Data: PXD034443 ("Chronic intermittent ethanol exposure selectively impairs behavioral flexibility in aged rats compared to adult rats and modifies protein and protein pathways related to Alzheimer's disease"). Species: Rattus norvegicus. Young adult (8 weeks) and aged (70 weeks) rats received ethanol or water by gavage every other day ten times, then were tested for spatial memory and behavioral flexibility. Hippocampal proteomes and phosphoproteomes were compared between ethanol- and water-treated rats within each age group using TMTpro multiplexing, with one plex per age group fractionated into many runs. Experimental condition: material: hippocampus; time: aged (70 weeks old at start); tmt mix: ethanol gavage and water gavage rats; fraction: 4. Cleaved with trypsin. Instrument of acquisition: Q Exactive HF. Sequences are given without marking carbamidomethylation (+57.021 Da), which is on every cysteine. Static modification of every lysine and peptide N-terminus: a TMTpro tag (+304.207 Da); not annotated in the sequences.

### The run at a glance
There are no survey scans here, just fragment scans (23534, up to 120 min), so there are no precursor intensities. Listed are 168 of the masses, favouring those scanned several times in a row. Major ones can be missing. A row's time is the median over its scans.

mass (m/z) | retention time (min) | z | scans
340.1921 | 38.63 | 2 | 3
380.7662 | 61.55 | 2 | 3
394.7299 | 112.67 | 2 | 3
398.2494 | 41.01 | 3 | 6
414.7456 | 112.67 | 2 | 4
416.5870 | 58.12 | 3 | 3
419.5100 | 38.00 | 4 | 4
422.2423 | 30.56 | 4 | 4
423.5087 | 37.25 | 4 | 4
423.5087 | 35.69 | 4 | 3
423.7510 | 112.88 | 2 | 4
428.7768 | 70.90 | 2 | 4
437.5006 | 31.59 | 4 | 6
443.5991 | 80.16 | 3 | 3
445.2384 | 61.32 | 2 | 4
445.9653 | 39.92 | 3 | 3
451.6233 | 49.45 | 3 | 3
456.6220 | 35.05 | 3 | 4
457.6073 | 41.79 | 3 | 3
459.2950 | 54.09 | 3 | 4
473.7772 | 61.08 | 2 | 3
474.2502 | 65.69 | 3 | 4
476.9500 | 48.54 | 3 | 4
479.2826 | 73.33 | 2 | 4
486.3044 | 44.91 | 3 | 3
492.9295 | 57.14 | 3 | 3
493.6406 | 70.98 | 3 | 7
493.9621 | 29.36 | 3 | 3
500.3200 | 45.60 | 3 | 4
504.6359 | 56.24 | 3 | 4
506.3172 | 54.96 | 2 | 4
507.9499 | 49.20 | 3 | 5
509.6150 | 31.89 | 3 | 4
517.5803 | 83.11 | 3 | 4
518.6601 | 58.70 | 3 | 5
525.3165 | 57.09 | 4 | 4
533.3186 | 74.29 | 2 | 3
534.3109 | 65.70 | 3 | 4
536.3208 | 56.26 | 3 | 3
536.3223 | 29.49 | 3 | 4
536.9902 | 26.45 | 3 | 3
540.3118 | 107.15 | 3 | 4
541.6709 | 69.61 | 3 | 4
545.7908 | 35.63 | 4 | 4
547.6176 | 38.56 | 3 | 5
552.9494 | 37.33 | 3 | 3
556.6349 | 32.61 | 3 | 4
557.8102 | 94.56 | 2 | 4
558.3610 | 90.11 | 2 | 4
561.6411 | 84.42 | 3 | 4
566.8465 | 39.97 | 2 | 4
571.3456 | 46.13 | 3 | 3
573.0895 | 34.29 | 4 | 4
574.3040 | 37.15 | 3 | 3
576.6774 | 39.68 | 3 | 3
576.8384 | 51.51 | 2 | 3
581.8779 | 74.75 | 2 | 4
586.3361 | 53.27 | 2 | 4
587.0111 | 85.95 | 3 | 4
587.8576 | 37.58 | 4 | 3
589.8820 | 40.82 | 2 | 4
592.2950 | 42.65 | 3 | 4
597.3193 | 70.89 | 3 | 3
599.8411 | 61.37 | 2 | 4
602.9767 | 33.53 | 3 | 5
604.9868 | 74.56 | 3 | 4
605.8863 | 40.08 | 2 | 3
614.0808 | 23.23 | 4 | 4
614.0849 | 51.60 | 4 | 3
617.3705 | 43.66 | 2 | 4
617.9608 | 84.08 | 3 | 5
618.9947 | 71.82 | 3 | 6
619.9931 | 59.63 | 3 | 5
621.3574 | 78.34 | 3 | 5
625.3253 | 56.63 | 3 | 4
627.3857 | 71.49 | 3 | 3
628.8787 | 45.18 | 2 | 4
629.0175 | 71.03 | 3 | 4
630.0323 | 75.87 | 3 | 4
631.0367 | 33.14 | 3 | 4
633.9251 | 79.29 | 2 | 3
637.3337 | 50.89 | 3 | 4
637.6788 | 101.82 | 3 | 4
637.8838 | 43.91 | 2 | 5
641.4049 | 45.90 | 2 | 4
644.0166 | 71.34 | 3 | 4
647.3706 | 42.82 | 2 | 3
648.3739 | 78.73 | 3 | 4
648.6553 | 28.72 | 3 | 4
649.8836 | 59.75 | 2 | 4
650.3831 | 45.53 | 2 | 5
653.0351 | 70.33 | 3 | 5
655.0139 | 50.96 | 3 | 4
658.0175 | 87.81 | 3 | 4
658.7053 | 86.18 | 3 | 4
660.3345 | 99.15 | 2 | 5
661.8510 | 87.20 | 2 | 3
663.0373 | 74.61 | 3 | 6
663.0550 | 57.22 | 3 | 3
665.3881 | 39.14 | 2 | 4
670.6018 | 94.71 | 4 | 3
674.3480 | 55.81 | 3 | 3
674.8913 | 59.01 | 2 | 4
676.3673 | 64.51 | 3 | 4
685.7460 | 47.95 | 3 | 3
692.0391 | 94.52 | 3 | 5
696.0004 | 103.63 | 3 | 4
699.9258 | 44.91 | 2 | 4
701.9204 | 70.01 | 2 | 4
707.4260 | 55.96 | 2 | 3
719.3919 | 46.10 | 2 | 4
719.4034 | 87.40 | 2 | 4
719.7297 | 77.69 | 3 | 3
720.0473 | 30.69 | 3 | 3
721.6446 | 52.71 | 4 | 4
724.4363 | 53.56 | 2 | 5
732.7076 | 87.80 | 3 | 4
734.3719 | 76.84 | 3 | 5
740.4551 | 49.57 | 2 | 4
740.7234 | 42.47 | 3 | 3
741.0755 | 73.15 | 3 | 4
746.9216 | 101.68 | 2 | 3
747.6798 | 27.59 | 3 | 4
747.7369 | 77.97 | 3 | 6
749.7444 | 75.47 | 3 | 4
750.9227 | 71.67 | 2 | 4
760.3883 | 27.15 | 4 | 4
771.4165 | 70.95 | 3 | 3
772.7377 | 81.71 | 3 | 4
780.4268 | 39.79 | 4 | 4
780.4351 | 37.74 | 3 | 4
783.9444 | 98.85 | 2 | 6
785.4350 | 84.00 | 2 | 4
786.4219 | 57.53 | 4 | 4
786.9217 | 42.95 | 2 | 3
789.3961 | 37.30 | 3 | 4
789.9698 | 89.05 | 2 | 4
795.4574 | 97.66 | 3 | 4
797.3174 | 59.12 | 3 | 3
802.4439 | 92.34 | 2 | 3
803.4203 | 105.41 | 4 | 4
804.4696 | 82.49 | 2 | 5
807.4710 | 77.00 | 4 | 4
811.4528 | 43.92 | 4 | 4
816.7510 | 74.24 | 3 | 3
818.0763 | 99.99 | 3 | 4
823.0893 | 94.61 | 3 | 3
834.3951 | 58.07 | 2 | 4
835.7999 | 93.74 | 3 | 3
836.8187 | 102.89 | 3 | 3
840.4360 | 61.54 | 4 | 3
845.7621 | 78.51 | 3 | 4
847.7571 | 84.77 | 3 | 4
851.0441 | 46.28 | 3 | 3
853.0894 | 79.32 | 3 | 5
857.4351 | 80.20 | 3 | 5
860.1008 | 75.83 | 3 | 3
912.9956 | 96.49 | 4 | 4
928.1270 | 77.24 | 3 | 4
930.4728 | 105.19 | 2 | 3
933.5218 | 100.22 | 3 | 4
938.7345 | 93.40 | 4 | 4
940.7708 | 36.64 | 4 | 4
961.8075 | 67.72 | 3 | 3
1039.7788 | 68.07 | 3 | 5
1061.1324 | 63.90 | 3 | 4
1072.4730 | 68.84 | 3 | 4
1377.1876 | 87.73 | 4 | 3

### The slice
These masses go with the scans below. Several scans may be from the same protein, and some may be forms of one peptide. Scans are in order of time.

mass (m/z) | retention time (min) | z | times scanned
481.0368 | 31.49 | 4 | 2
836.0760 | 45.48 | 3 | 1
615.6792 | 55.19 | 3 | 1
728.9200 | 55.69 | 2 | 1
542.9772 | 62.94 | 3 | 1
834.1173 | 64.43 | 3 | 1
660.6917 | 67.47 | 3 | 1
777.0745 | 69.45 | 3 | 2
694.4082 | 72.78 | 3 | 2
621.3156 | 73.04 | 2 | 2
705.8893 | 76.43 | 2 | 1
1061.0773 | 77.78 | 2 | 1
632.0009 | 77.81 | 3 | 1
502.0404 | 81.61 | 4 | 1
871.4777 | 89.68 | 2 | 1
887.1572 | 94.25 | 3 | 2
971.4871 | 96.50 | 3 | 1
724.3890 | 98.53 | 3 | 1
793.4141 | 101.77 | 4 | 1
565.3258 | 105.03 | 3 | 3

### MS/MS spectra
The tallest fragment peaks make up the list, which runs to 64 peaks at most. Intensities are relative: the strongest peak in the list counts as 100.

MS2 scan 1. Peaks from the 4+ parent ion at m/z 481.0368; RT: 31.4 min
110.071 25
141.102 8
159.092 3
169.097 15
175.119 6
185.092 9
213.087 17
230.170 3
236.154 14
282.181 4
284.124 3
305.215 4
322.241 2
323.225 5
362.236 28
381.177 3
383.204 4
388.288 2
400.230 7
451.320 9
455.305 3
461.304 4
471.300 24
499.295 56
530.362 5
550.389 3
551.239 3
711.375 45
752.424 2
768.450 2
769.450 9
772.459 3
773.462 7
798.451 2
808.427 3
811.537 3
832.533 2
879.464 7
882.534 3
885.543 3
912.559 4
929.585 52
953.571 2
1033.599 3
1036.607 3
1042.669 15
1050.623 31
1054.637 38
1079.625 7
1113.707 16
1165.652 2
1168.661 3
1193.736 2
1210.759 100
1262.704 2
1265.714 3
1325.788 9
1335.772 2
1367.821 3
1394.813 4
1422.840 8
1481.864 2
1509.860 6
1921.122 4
Leading candidate: GHPDPALPKPQR (secure, 99%)
Source protein: Palmitoyl thioesterase CPT1C (Cpt1c, F1LN46)
Assigned peaks:
175.119  y1
400.230  y3
832.533  y4
929.585  y5
1042.669  y6
1113.707  y7
1210.759  y8
1325.788  y9
1422.840  y10
362.236  b1
499.295  b2
711.375  b4
808.427  b5
879.464  b6
383.204  y3-17
912.559  y5-17
1193.736  y8-17
471.300  a2
1921.122  prec
141.102  int(PA-28)
169.097  int(PA)
185.092  int(PD-28)
213.087  int(PD)
282.181  int(PAL)
284.124  int(DPA)
381.177  int(PDPA)
530.362  int(PK)
811.537  int(PALPK)
110.071  immonium H
305.215  intact tag

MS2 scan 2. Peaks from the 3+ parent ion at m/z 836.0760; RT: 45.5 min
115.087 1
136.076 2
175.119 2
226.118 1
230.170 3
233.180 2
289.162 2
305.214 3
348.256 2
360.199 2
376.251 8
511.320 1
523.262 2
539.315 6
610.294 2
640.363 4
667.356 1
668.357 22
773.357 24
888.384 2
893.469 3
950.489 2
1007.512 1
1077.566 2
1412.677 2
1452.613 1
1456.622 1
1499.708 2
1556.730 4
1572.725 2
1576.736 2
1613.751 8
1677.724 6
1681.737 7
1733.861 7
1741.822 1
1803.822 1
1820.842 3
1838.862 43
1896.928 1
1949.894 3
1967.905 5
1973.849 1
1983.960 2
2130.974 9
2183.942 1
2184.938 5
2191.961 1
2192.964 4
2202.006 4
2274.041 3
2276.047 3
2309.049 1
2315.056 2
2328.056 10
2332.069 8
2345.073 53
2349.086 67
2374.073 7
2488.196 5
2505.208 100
Leading candidate: unidentified

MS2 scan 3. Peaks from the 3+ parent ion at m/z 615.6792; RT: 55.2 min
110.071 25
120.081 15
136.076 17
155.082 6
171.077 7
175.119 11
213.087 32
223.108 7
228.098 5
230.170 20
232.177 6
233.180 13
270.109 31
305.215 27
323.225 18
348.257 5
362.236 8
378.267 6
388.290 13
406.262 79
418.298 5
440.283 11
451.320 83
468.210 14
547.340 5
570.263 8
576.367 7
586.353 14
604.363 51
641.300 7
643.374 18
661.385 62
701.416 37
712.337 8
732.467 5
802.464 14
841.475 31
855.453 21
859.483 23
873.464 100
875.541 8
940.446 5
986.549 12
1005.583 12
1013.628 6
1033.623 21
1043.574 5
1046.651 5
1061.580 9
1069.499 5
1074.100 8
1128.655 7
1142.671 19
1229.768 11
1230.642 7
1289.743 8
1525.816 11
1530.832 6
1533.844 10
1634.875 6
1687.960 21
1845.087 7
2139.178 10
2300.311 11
Leading candidate: TPTGPDLGTSYK (secure, 99%)
Source protein: Spectrin repeat containing nuclear envelope protein 1 (Syne1, A0ABK0LEP2)
Assigned peaks:
451.320  y1
701.416  y3
802.464  y4
859.483  y5
406.262  b1
604.363  b3
661.385  b4
873.464  b6
986.549  b7
1043.574  b8
841.475  y5-18
586.353  b3-18
643.374  b4-18
855.453  b6-18
378.267  a1
576.367  a3
155.082  int(GP)
213.087  int(PD)
270.109  int(GPD)
468.210  int(PTGPD)
136.076  immonium Y
305.215  intact tag

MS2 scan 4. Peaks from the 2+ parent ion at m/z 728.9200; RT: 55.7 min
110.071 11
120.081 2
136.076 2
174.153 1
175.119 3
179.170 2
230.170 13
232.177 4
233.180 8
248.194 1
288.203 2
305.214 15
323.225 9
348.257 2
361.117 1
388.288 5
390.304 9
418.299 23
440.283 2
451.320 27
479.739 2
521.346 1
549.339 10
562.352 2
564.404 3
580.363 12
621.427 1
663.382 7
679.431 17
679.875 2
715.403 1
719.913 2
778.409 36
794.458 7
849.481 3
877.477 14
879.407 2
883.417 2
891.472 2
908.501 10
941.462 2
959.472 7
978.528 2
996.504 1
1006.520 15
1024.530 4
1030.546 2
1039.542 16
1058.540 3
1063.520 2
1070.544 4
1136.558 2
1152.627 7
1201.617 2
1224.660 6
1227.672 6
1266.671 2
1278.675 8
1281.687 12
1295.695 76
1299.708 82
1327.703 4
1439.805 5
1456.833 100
Leading candidate: LMNDVEK (secure, 99%)
Source protein: Spectrin repeat containing nuclear envelope protein 1 (Syne1, A0ABK0LEP2)
Assigned peaks:
451.320  y1
580.363  y2
679.431  y3
794.458  y4
908.501  y5
1039.542  y6
418.299  b1
549.339  b2
663.382  b3
778.409  b4
877.477  b5
1006.520  b6
562.352  y2-18
891.472  y5-17
390.304  a1
521.346  a2
849.481  a5
978.528  a6
719.913  prec-18(2+)
1456.833  prec
361.117  int(MND)
305.214  intact tag

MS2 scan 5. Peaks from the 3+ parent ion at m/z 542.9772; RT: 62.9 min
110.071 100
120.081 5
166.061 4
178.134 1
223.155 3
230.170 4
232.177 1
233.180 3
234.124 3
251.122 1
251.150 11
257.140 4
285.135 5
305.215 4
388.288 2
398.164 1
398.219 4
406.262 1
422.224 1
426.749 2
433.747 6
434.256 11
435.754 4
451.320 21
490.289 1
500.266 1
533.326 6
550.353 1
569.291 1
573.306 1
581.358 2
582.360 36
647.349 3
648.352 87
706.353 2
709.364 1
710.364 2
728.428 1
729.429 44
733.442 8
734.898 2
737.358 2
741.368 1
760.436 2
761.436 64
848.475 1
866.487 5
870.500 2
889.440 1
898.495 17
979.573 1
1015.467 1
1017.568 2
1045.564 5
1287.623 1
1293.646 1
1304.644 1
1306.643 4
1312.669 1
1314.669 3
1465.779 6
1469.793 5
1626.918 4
Leading candidate: EVDLHFMK (secure, 99%)
Source protein: Sodium-driven chloride bicarbonate exchanger (Slc4a10, Q80ZA5)
Assigned peaks:
451.320  y1
582.360  y2
729.429  y3
866.487  y4
433.747  y4(2+)
979.573  y5
490.289  y5(2+)
434.256  b1
533.326  b2
648.352  b3
761.436  b4
898.495  b5
1045.564  b6
848.475  y4-18
406.262  a1
733.442  a4
870.500  a5
1017.568  a6
1626.918  prec
223.155  int(LH-28)
251.150  int(LH)
257.140  int(HF-28)
285.135  int(HF)
398.219  int(LHF)
110.071  immonium H
120.081  immonium F
305.215  intact tag

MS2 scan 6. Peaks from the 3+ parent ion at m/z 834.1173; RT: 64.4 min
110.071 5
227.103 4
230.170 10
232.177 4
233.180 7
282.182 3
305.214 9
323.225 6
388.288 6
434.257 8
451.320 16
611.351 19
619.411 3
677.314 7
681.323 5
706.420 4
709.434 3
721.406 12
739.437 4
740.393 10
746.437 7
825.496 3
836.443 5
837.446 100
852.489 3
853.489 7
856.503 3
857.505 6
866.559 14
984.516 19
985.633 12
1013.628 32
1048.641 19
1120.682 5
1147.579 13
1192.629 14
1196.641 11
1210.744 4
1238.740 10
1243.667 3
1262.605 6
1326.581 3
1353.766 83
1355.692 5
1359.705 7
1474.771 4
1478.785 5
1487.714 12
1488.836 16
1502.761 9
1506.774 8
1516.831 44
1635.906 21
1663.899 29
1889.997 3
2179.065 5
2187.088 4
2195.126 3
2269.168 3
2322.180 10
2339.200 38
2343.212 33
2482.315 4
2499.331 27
Leading candidate: EKFPQDYFPECK (secure, 99%)
Source protein: Inositol polyphosphate-5-phosphatase A (Inpp5a, D3ZZX1)
Assigned peaks:
451.320  y1
611.351  y2
740.393  y3
837.446  y4
984.516  y5
1147.579  y6
1262.605  y7
1487.714  y9
434.257  b1
866.559  b2
1013.628  b3
1238.740  b5
1353.766  b6
1516.831  b7
1663.899  b8
1889.997  b10
985.633  a3
1210.744  a5
1488.836  a7
1635.906  a8
227.103  int(PE)
305.214  intact tag

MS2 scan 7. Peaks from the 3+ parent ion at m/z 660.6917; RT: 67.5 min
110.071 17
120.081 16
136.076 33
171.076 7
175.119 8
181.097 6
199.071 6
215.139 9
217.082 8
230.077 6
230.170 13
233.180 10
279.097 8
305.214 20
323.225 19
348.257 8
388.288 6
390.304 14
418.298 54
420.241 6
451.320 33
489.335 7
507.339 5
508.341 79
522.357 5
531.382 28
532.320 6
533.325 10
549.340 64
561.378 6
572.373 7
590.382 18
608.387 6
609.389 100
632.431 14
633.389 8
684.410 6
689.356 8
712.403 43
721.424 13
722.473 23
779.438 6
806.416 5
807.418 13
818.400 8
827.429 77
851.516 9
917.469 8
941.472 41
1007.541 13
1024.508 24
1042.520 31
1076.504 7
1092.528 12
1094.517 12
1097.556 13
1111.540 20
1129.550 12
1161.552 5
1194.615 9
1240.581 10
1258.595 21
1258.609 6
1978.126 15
Leading candidate: LMYDNTSEITGK (secure, 99%)
Source protein: E3 ubiquitin-protein ligase (Ubr1, D5MTG9)
Assigned peaks:
451.320  y1
508.341  y2
609.389  y3
722.473  y4
851.516  y5
418.298  b1
549.340  b2
712.403  b3
827.429  b4
941.472  b5
1042.520  b6
1129.550  b7
1258.595  b8
1024.508  b6-18
1111.540  b7-18
1240.581  b8-18
390.304  a1
684.410  a3
199.071  int(SE-18)
215.139  int(IT)
217.082  int(SE)
230.077  int(DN)
279.097  int(YD)
136.076  immonium Y
305.214  intact tag

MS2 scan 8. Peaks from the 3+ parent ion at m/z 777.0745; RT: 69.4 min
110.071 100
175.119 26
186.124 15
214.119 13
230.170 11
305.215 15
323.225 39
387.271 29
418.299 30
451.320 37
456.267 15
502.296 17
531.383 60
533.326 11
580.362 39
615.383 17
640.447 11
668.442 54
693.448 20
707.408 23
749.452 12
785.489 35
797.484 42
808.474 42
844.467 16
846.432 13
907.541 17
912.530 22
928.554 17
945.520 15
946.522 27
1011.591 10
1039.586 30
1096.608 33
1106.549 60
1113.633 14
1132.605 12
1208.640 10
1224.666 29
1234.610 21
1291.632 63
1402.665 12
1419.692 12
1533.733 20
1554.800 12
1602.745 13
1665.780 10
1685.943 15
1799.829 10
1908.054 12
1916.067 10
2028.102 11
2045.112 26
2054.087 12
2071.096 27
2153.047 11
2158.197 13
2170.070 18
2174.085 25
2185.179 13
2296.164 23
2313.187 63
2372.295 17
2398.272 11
Leading candidate: LIHENQGQCCGLIDLVR (secure, 99%)
Source protein: Spectrin repeat containing nuclear envelope protein 1 (Syne1, A0ABK0LEP2)
Assigned peaks:
175.119  y1
387.271  y3
502.296  y4
615.383  y5
785.489  y7
945.520  y8
418.299  b1
531.383  b2
668.442  b3
797.484  b4
456.267  b5(2+)
1039.586  b6
1096.608  b7
1224.666  b8
640.447  a3
1011.591  a6
110.071  immonium H
305.215  intact tag

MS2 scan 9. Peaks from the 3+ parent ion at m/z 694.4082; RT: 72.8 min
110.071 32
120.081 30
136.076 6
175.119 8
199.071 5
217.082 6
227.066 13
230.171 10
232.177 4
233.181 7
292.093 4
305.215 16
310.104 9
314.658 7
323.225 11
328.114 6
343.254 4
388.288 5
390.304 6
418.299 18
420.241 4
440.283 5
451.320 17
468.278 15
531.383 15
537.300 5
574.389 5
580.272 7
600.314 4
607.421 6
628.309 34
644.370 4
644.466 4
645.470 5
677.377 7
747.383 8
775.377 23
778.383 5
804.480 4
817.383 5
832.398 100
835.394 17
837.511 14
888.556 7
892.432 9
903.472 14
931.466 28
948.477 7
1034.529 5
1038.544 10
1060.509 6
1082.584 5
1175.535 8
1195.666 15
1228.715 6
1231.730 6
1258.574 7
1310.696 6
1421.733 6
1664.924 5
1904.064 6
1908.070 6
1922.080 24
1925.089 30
Leading candidate: LLIQDLEDTEKR (probable, 90%)
Source protein: Spectrin repeat containing nuclear envelope protein 1 (Syne1, A0ABK0LEP2)
Assigned peaks:
175.119  y1
607.421  y2
837.511  y4
418.299  b1
531.383  b2
644.466  b3
390.304  a1
305.215  intact tag

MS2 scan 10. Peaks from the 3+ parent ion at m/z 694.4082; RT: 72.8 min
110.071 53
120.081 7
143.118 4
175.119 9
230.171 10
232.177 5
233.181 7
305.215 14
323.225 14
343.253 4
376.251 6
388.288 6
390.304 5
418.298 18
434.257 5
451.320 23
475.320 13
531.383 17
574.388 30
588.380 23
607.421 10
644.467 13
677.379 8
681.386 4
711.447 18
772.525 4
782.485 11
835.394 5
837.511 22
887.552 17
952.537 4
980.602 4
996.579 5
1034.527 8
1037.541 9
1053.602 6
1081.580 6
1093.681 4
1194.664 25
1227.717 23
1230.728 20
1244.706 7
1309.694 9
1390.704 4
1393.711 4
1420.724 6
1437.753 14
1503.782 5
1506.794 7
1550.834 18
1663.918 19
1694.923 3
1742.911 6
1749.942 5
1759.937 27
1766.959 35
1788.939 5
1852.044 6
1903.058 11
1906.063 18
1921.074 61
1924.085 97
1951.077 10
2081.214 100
The same precursor as scan 9 and at about the same time. The peaks in common include scan 9's b1, b2, b3, y1, y2 and y4.
Leading candidate: LLIQDLEDTEKR (secure, 99%)
Source protein: Spectrin repeat containing nuclear envelope protein 1 (Syne1, A0ABK0LEP2)
Assigned peaks:
175.119  y1
607.421  y2
837.511  y4
952.537  y5
1081.580  y6
1194.664  y7
1309.694  y8
1437.753  y9
1550.834  y10
1663.918  y11
418.298  b1
531.383  b2
644.467  b3
772.525  b4
887.552  b5
1244.706  b8
1420.724  y9-17
390.304  a1
2081.214  prec
305.215  intact tag

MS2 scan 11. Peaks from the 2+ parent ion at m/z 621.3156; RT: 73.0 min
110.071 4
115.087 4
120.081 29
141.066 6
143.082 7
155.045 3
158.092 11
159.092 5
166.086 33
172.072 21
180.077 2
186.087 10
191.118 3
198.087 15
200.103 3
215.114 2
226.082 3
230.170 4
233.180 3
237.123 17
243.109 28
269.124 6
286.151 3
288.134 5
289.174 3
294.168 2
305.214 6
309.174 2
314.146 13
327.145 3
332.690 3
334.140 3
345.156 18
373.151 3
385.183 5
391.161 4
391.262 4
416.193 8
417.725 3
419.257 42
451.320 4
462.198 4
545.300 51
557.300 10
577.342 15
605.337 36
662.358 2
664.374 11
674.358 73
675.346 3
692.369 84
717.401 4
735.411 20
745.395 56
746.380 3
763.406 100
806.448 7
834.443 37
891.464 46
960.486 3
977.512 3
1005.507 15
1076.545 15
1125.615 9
Leading candidate: NWSAAGNAF (secure, 99%)
Source protein: Alpha-soluble NSF attachment protein (Napa, P54921) (or a close relative)
Assigned peaks:
166.086  y1
237.123  y2
419.257  b1
605.337  b2
692.369  b3
763.406  b4
834.443  b5
891.464  b6
1005.507  b7
1076.545  b8
334.140  y3-17
391.161  y4-17
462.198  y5-17
674.358  b3-18
675.346  b3-17
745.395  b4-18
746.380  b4-17
391.262  a1
577.342  a2
664.374  a3
735.411  a4
806.448  a5
977.512  a7
115.087  int(AA-28)
143.082  int(AA)
158.092  int(NA-28)
172.072  int(GN)
186.087  int(NA)
200.103  int(AAG)
243.109  int(AGN)
314.146  int(AAGN)
327.145  int(WSA-18)
345.156  int(WSA)
416.193  int(WSAA)
120.081  immonium F
159.092  immonium W
305.214  intact tag

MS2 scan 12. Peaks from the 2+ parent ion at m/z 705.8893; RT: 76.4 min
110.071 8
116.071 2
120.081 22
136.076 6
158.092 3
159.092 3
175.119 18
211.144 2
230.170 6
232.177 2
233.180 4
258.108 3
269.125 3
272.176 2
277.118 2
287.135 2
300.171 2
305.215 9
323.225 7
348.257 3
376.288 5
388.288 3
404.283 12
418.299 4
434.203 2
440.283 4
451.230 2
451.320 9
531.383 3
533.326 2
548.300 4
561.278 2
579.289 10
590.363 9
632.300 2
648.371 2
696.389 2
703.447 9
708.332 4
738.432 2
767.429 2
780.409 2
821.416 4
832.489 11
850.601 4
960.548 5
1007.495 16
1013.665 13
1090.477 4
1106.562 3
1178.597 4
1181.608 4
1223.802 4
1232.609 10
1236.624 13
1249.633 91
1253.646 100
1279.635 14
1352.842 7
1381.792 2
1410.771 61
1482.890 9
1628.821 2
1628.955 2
Leading candidate: VWIEQFER (secure, 99%)
Source protein: Spectrin repeat containing nuclear envelope protein 1 (Syne1, A0ABK0LEP2)
Assigned peaks:
175.119  y1
451.230  y3
579.289  y4
708.332  y5
821.416  y6
1007.495  y7
404.283  b1
590.363  b2
703.447  b3
832.489  b4
960.548  b5
158.092  y1-17
287.135  y2-17
434.203  y3-17
561.278  y4-18
376.288  a1
1410.771  prec
120.081  immonium F
159.092  immonium W
305.215  intact tag

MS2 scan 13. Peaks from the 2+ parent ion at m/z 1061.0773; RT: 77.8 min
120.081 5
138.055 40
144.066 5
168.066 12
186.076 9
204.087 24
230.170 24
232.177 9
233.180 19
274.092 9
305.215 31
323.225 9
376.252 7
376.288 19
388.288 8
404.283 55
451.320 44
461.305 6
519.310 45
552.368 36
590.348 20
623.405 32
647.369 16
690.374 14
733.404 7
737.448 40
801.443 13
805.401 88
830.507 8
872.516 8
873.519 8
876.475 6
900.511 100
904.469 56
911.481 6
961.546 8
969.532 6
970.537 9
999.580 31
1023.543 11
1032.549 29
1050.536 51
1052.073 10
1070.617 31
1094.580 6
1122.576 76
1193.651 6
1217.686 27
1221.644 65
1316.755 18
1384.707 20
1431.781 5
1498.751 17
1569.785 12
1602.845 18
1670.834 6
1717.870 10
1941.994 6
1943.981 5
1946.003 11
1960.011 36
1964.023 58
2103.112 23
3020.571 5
Leading candidate: VDGNDVFAVYNATK (secure, 99%)
Source protein: 2-oxoisovalerate dehydrogenase subunit alpha, mitochondrial (Bckdha, P11960)
Assigned peaks:
451.320  y1
552.368  y2
623.405  y3
737.448  y4
900.511  y5
999.580  y6
1070.617  y7
1217.686  y8
1316.755  y9
1431.781  y10
1602.845  y12
1717.870  y13
404.283  b1
519.310  b2
690.374  b4
805.401  b5
904.469  b6
1122.576  b8
1221.644  b9
1384.707  b10
1498.751  b11
1569.785  b12
1670.834  b13
376.288  a1
876.475  a6
1094.580  a8
1193.651  a9
1052.073  prec-18(2+)
120.081  immonium F
305.215  intact tag

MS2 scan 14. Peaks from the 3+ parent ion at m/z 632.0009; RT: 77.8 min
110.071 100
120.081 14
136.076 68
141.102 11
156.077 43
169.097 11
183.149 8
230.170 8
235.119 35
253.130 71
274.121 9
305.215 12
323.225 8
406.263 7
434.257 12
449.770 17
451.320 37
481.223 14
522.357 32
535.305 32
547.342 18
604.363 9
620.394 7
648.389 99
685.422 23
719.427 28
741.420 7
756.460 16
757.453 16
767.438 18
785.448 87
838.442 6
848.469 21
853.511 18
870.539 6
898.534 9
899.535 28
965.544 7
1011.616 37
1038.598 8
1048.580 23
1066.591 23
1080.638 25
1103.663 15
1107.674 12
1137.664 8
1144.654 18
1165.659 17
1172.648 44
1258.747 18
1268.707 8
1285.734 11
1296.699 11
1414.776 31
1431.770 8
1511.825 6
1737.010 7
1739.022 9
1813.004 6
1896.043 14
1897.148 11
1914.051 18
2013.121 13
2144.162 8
Leading candidate: EITHLLCIEPMPH (secure, 99%)
Source protein: E3 ubiquitin-protein ligase (Ubr1, D5MTG9)
Assigned peaks:
156.077  y1
253.130  y2
481.223  y4
434.257  b1
547.342  b2
648.389  b3
785.448  b4
898.534  b5
449.770  b5(2+)
1011.616  b6
235.119  y2-18
767.438  b4-18
406.263  a1
620.394  a3
757.453  a4
870.539  a5
110.071  immonium H
305.215  intact tag

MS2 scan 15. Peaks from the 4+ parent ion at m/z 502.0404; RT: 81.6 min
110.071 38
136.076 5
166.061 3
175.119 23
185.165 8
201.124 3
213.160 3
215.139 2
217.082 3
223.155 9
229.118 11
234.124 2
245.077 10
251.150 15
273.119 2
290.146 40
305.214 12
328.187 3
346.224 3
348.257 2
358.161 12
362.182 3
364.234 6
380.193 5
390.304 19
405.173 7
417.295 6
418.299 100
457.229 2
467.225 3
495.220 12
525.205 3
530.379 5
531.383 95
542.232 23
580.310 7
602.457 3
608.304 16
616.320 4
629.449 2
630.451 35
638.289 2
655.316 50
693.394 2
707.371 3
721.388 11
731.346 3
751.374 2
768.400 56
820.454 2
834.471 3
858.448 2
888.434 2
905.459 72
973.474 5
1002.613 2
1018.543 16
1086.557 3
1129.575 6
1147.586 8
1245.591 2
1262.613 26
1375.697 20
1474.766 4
Leading candidate: LIVLDEIHLLHDDR (secure, 99%)
Source protein: U5 small nuclear ribonucleoprotein 200 kDa helicase (Snrnp200, F1LNJ2)
Assigned peaks:
175.119  y1
290.146  y2
405.173  y3
542.232  y4
655.316  y5
768.400  y6
905.459  y7
1018.543  y8
1147.586  y9
1262.613  y10
1375.697  y11
1474.766  y12
418.299  b1
531.383  b2
630.451  b3
273.119  y2-17
525.205  y4-17
638.289  y5-17
751.374  y6-17
888.434  y7-17
1129.575  y9-18
1245.591  y10-17
390.304  a1
602.457  a3
185.165  int(IV-28)
201.124  int(LD-28)
213.160  int(IV)
217.082  int(DE-28)
223.155  int(IH-28)
229.118  int(LD)
245.077  int(DE)
251.150  int(IH)
328.187  int(VLD)
358.161  int(LDE)
362.182  int(EIH-18)
364.234  int(IHL)
380.193  int(EIH)
457.229  int(VLDE)
495.220  int(DEIH)
110.071  immonium H
305.214  intact tag

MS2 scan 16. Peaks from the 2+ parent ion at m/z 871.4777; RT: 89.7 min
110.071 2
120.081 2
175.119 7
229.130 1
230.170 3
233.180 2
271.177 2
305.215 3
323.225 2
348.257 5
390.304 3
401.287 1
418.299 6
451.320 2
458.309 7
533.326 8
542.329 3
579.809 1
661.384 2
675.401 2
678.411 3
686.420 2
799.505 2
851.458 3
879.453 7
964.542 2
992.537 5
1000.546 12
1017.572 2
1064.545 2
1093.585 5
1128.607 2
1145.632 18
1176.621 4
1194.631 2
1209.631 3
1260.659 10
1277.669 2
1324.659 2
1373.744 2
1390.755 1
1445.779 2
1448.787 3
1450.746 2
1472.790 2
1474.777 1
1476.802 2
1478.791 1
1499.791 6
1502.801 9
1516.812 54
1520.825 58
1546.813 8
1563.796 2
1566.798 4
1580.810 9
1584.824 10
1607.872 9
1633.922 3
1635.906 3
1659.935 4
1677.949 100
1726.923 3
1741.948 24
Leading candidate: LDQW(diox)LTTM(ox)LLR (uncertain, 40%)
Source protein: Alpha-soluble NSF attachment protein (Napa, P54921) (or a close relative), if the peptide is right
Assigned peaks:
175.119  y1
401.287  y3
1209.631  y9
1324.659  y10
418.299  b1
533.326  b2
661.384  b3
879.453  b4
992.537  b5
1093.585  b6
1194.631  b7
271.177  y2-17
686.420  y6-64
799.505  y7-64
1017.572  y8-64
1064.545  y8-17
1145.632  y9-64
1260.659  y10-64
1176.621  b7-18
1277.669  b8-64
1390.755  b9-64
390.304  a1
851.458  a4
964.542  a5
1741.948  prec
305.215  intact tag

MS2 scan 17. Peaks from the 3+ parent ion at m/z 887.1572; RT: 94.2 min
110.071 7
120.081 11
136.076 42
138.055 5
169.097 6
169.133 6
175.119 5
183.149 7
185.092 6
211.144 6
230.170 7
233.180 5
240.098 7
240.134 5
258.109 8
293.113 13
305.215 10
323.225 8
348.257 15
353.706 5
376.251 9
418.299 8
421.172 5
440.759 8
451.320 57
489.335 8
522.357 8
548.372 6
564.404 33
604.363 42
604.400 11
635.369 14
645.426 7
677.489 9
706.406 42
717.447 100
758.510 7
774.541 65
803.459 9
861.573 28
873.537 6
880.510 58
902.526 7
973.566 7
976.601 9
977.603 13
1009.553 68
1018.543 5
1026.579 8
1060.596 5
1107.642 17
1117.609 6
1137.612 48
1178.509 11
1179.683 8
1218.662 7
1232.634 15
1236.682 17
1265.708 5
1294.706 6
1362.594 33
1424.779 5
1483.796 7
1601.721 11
Leading candidate: AIDIYEQVGTSAMDSPLLK (secure, 99%)
Source protein: Alpha-soluble NSF attachment protein (Napa, P54921)
Assigned peaks:
451.320  y1
564.404  y2
677.489  y3
774.541  y4
861.573  y5
976.601  y6
1107.642  y7
1265.708  y9
376.251  b1
489.335  b2
604.363  b3
717.447  b4
880.510  b5
1009.553  b6
1137.612  b7
1236.682  b8
1218.662  b8-18
348.257  a1
183.149  int(PL-28)
185.092  int(SP)
211.144  int(PL)
240.098  int(EQ-18)
258.109  int(EQ)
293.113  int(YE)
421.172  int(YEQ)
136.076  immonium Y
305.215  intact tag

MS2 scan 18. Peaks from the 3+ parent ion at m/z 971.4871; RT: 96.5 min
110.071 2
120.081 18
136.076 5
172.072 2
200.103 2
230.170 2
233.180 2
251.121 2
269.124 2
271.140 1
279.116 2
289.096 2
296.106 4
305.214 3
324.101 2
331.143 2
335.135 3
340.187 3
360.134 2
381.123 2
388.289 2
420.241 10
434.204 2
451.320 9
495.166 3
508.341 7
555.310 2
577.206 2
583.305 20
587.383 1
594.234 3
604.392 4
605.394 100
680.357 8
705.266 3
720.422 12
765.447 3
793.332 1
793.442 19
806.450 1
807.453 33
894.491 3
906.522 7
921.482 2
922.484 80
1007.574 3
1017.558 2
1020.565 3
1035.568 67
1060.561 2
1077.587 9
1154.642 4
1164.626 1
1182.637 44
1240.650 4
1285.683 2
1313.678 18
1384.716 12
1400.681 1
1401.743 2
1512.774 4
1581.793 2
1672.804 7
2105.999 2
Leading candidate: DYPLELFMAQCYGNVSDPGK (secure, 99%)
Source protein: 2-oxoisovalerate dehydrogenase subunit alpha, mitochondrial (Bckdha, P11960)
Assigned peaks:
451.320  y1
508.341  y2
605.394  y3
720.422  y4
807.453  y5
906.522  y6
1020.565  y7
1077.587  y8
1240.650  y9
1400.681  y10
420.241  b1
583.305  b2
680.357  b3
793.442  b4
922.484  b5
1035.568  b6
1182.637  b7
1313.678  b8
1384.716  b9
1512.774  b10
1672.804  b11
2105.999  b15
587.383  y3-18
1060.561  y8-17
1017.558  b6-18
1164.626  b7-18
555.310  a2
765.447  a4
894.491  a5
1007.574  a6
1154.642  a7
1285.683  a8
172.072  int(GN)
200.103  int(AQ)
251.121  int(FM-28)
271.140  int(GNV)
279.116  int(FM)
289.096  int(QC)
296.106  int(CY-28)
324.101  int(CY)
331.143  int(MAQ)
335.135  int(YGN)
340.187  int(PLE)
360.134  int(AQC)
381.123  int(CYG)
434.204  int(YGNV)
495.166  int(CYGN)
120.081  immonium F
136.076  immonium Y
305.214  intact tag

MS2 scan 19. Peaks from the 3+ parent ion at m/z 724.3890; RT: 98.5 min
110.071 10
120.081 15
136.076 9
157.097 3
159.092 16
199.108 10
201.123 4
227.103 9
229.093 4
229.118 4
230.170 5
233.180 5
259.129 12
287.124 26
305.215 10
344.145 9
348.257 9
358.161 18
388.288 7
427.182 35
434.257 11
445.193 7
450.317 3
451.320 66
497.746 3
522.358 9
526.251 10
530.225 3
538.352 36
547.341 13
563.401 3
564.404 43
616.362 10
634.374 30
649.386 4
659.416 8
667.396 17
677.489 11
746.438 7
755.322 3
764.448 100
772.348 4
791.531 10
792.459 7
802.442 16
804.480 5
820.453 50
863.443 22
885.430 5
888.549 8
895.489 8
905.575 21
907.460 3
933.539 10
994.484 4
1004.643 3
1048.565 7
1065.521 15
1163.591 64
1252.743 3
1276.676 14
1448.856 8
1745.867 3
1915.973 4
Leading candidate: ELSWLDDLMPESK (secure, 99%)
Source protein: Sodium-driven chloride bicarbonate exchanger (Slc4a10, Q80ZA5) (or a close relative)
Assigned peaks:
451.320  y1
538.352  y2
667.396  y3
764.448  y4
895.489  y5
434.257  b1
547.341  b2
634.374  b3
820.453  b4
933.539  b5
1048.565  b6
1163.591  b7
1276.676  b8
649.386  y3-18
746.438  y4-18
616.362  b3-18
802.442  b4-18
792.459  a4
199.108  int(PE-28)
201.123  int(LS)
227.103  int(PE)
229.118  int(LD)
344.145  int(LDD)
530.225  int(WLDD)
159.092  immonium W
305.215  intact tag

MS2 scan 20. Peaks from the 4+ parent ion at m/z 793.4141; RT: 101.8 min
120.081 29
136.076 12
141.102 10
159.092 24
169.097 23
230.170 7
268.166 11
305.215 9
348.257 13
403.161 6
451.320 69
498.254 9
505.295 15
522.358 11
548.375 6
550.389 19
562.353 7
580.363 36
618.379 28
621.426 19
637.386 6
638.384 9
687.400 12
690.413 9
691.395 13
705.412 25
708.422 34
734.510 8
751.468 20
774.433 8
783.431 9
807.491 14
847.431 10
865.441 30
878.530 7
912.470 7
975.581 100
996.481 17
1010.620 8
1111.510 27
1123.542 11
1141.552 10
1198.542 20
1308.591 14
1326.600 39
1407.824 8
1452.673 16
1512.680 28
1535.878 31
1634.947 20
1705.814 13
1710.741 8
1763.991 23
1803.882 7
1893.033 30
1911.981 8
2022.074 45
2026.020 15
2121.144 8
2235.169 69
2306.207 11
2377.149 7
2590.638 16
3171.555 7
Leading candidate: AELSCMDSQWTDLLAGIPAVQEK (secure, 99%)
Source protein: Spectrin repeat containing nuclear envelope protein 1 (Syne1, A0ABK0LEP2)
Assigned peaks:
451.320  y1
580.363  y2
708.422  y3
807.491  y4
878.530  y5
975.581  y6
2306.207  y18
505.295  b2
618.379  b3
705.412  b4
865.441  b5
996.481  b6
1111.510  b7
1198.542  b8
1326.600  b9
1512.680  b10
562.353  y2-18
690.413  y3-18
691.395  y3-17
687.400  b4-18
847.431  b5-18
1308.591  b9-18
1710.741  b12-18
348.257  a1
141.102  int(PA-28)
169.097  int(PA)
268.166  int(GIP)
403.161  int(WTD)
159.092  immonium W
305.215  intact tag

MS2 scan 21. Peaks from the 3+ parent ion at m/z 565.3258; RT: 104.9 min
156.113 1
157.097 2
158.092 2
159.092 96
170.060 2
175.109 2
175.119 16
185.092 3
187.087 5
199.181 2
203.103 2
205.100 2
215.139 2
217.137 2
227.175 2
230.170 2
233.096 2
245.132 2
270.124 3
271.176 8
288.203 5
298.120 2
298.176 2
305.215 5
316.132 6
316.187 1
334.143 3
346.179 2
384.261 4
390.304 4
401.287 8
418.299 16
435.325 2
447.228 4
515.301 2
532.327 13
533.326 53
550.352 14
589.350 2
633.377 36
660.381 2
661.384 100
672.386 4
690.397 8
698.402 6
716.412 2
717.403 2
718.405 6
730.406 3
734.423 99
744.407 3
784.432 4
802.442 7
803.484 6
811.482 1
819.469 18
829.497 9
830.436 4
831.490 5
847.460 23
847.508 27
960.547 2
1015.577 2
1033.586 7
Leading candidate: LDQWLTTMLLR (secure, 99%)
Source protein: Alpha-soluble NSF attachment protein (Napa, P54921) (or a close relative)
Assigned peaks:
175.119  y1
288.203  y2
401.287  y3
532.327  y4
633.377  y5
734.423  y6
847.508  y7
1033.586  y8
418.299  b1
533.326  b2
661.384  b3
847.460  b4
960.547  b5
158.092  y1-17
271.176  y2-17
384.261  y3-17
515.301  y4-17
716.412  y6-18
717.403  y6-17
829.497  y7-18
1015.577  y8-18
830.436  b4-17
390.304  a1
819.469  a4
175.109  int(TT-28)
185.092  int(TT-18)
199.181  int(LL-28)
203.103  int(TT)
205.100  int(TM-28)
215.139  int(LT)
217.137  int(ML-28)
227.175  int(LL)
233.096  int(TM)
245.132  int(ML)
298.176  int(LTT-18)
316.132  int(TTM-18)
316.187  int(LTT)
334.143  int(TTM)
346.179  int(TML)
447.228  int(LTTM)
159.092  immonium W
305.215  intact tag

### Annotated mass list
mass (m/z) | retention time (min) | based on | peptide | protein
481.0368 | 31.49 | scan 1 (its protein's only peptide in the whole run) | GHPDPALPKPQR | Cpt1c (rests on one peptide)
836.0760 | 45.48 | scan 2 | unlabelled | -
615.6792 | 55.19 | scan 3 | TPTGPDLGTSYK | Syne1
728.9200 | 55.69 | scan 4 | LMNDVEK | Syne1
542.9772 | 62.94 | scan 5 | EVDLHFMK | Slc4a10
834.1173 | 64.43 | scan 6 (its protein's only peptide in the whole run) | EKFPQDYFPECK | Inpp5a (rests on one peptide)
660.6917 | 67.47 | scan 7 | LMYDNTSEITGK | Ubr1
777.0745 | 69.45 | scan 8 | LIHENQGQCCGLIDLVR | Syne1
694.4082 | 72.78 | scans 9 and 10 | LLIQDLEDTEKR | Syne1
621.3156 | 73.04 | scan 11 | NWSAAGNAF | Napa (or a close relative)
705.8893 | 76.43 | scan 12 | VWIEQFER | Syne1
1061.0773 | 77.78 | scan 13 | VDGNDVFAVYNATK | Bckdha
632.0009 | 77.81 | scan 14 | EITHLLCIEPMPH | Ubr1
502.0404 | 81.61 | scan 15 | LIVLDEIHLLHDDR | Snrnp200
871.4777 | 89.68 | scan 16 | LDQW(diox)LTTM(ox)LLR (only a guess) | Napa (or a close relative), if the peptide is right
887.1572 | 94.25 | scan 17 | AIDIYEQVGTSAMDSPLLK | Napa
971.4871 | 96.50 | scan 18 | DYPLELFMAQCYGNVSDPGK | Bckdha
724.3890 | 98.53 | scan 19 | ELSWLDDLMPESK | Slc4a10 (or a close relative)
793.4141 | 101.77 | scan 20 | AELSCMDSQWTDLLAGIPAVQEK | Syne1
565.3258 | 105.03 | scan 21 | LDQWLTTMLLR | Napa (or a close relative)

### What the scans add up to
- Scans 3, 4, 8, 9, 10, 12 and 20: 6 peptides of Spectrin repeat containing nuclear envelope protein 1 (Syne1, A0ABK0LEP2). These scans cover residues 315-322, 734-745, 2061-2077, 5104-5110, 6882-6904 and 8384-8395 of its 8820 residues.
- Scans 5 and 19: 2 peptides of Sodium-driven chloride bicarbonate exchanger (Slc4a10, Q80ZA5). These scans cover residues 315-322 and 1030-1042 of its 1117 residues. 1 of the peptides could also come from a close relative.
- Scans 7 and 14: 2 peptides of E3 ubiquitin-protein ligase (Ubr1, D5MTG9). These scans cover residues 771-783 and 1053-1064 of its 1757 residues.
- Scans 11, 17 and 21: 3 peptides of Alpha-soluble NSF attachment protein (Napa, P54921). These scans cover residues 57-65, 181-199 and 272-282 of its 295 residues. 2 of the peptides could also come from a close relative. Scan 16 may belong here too.
- Scans 13 and 18: 2 peptides of 2-oxoisovalerate dehydrogenase subunit alpha, mitochondrial (Bckdha, P11960). These scans cover residues 164-183 and 294-307 of its 441 residues.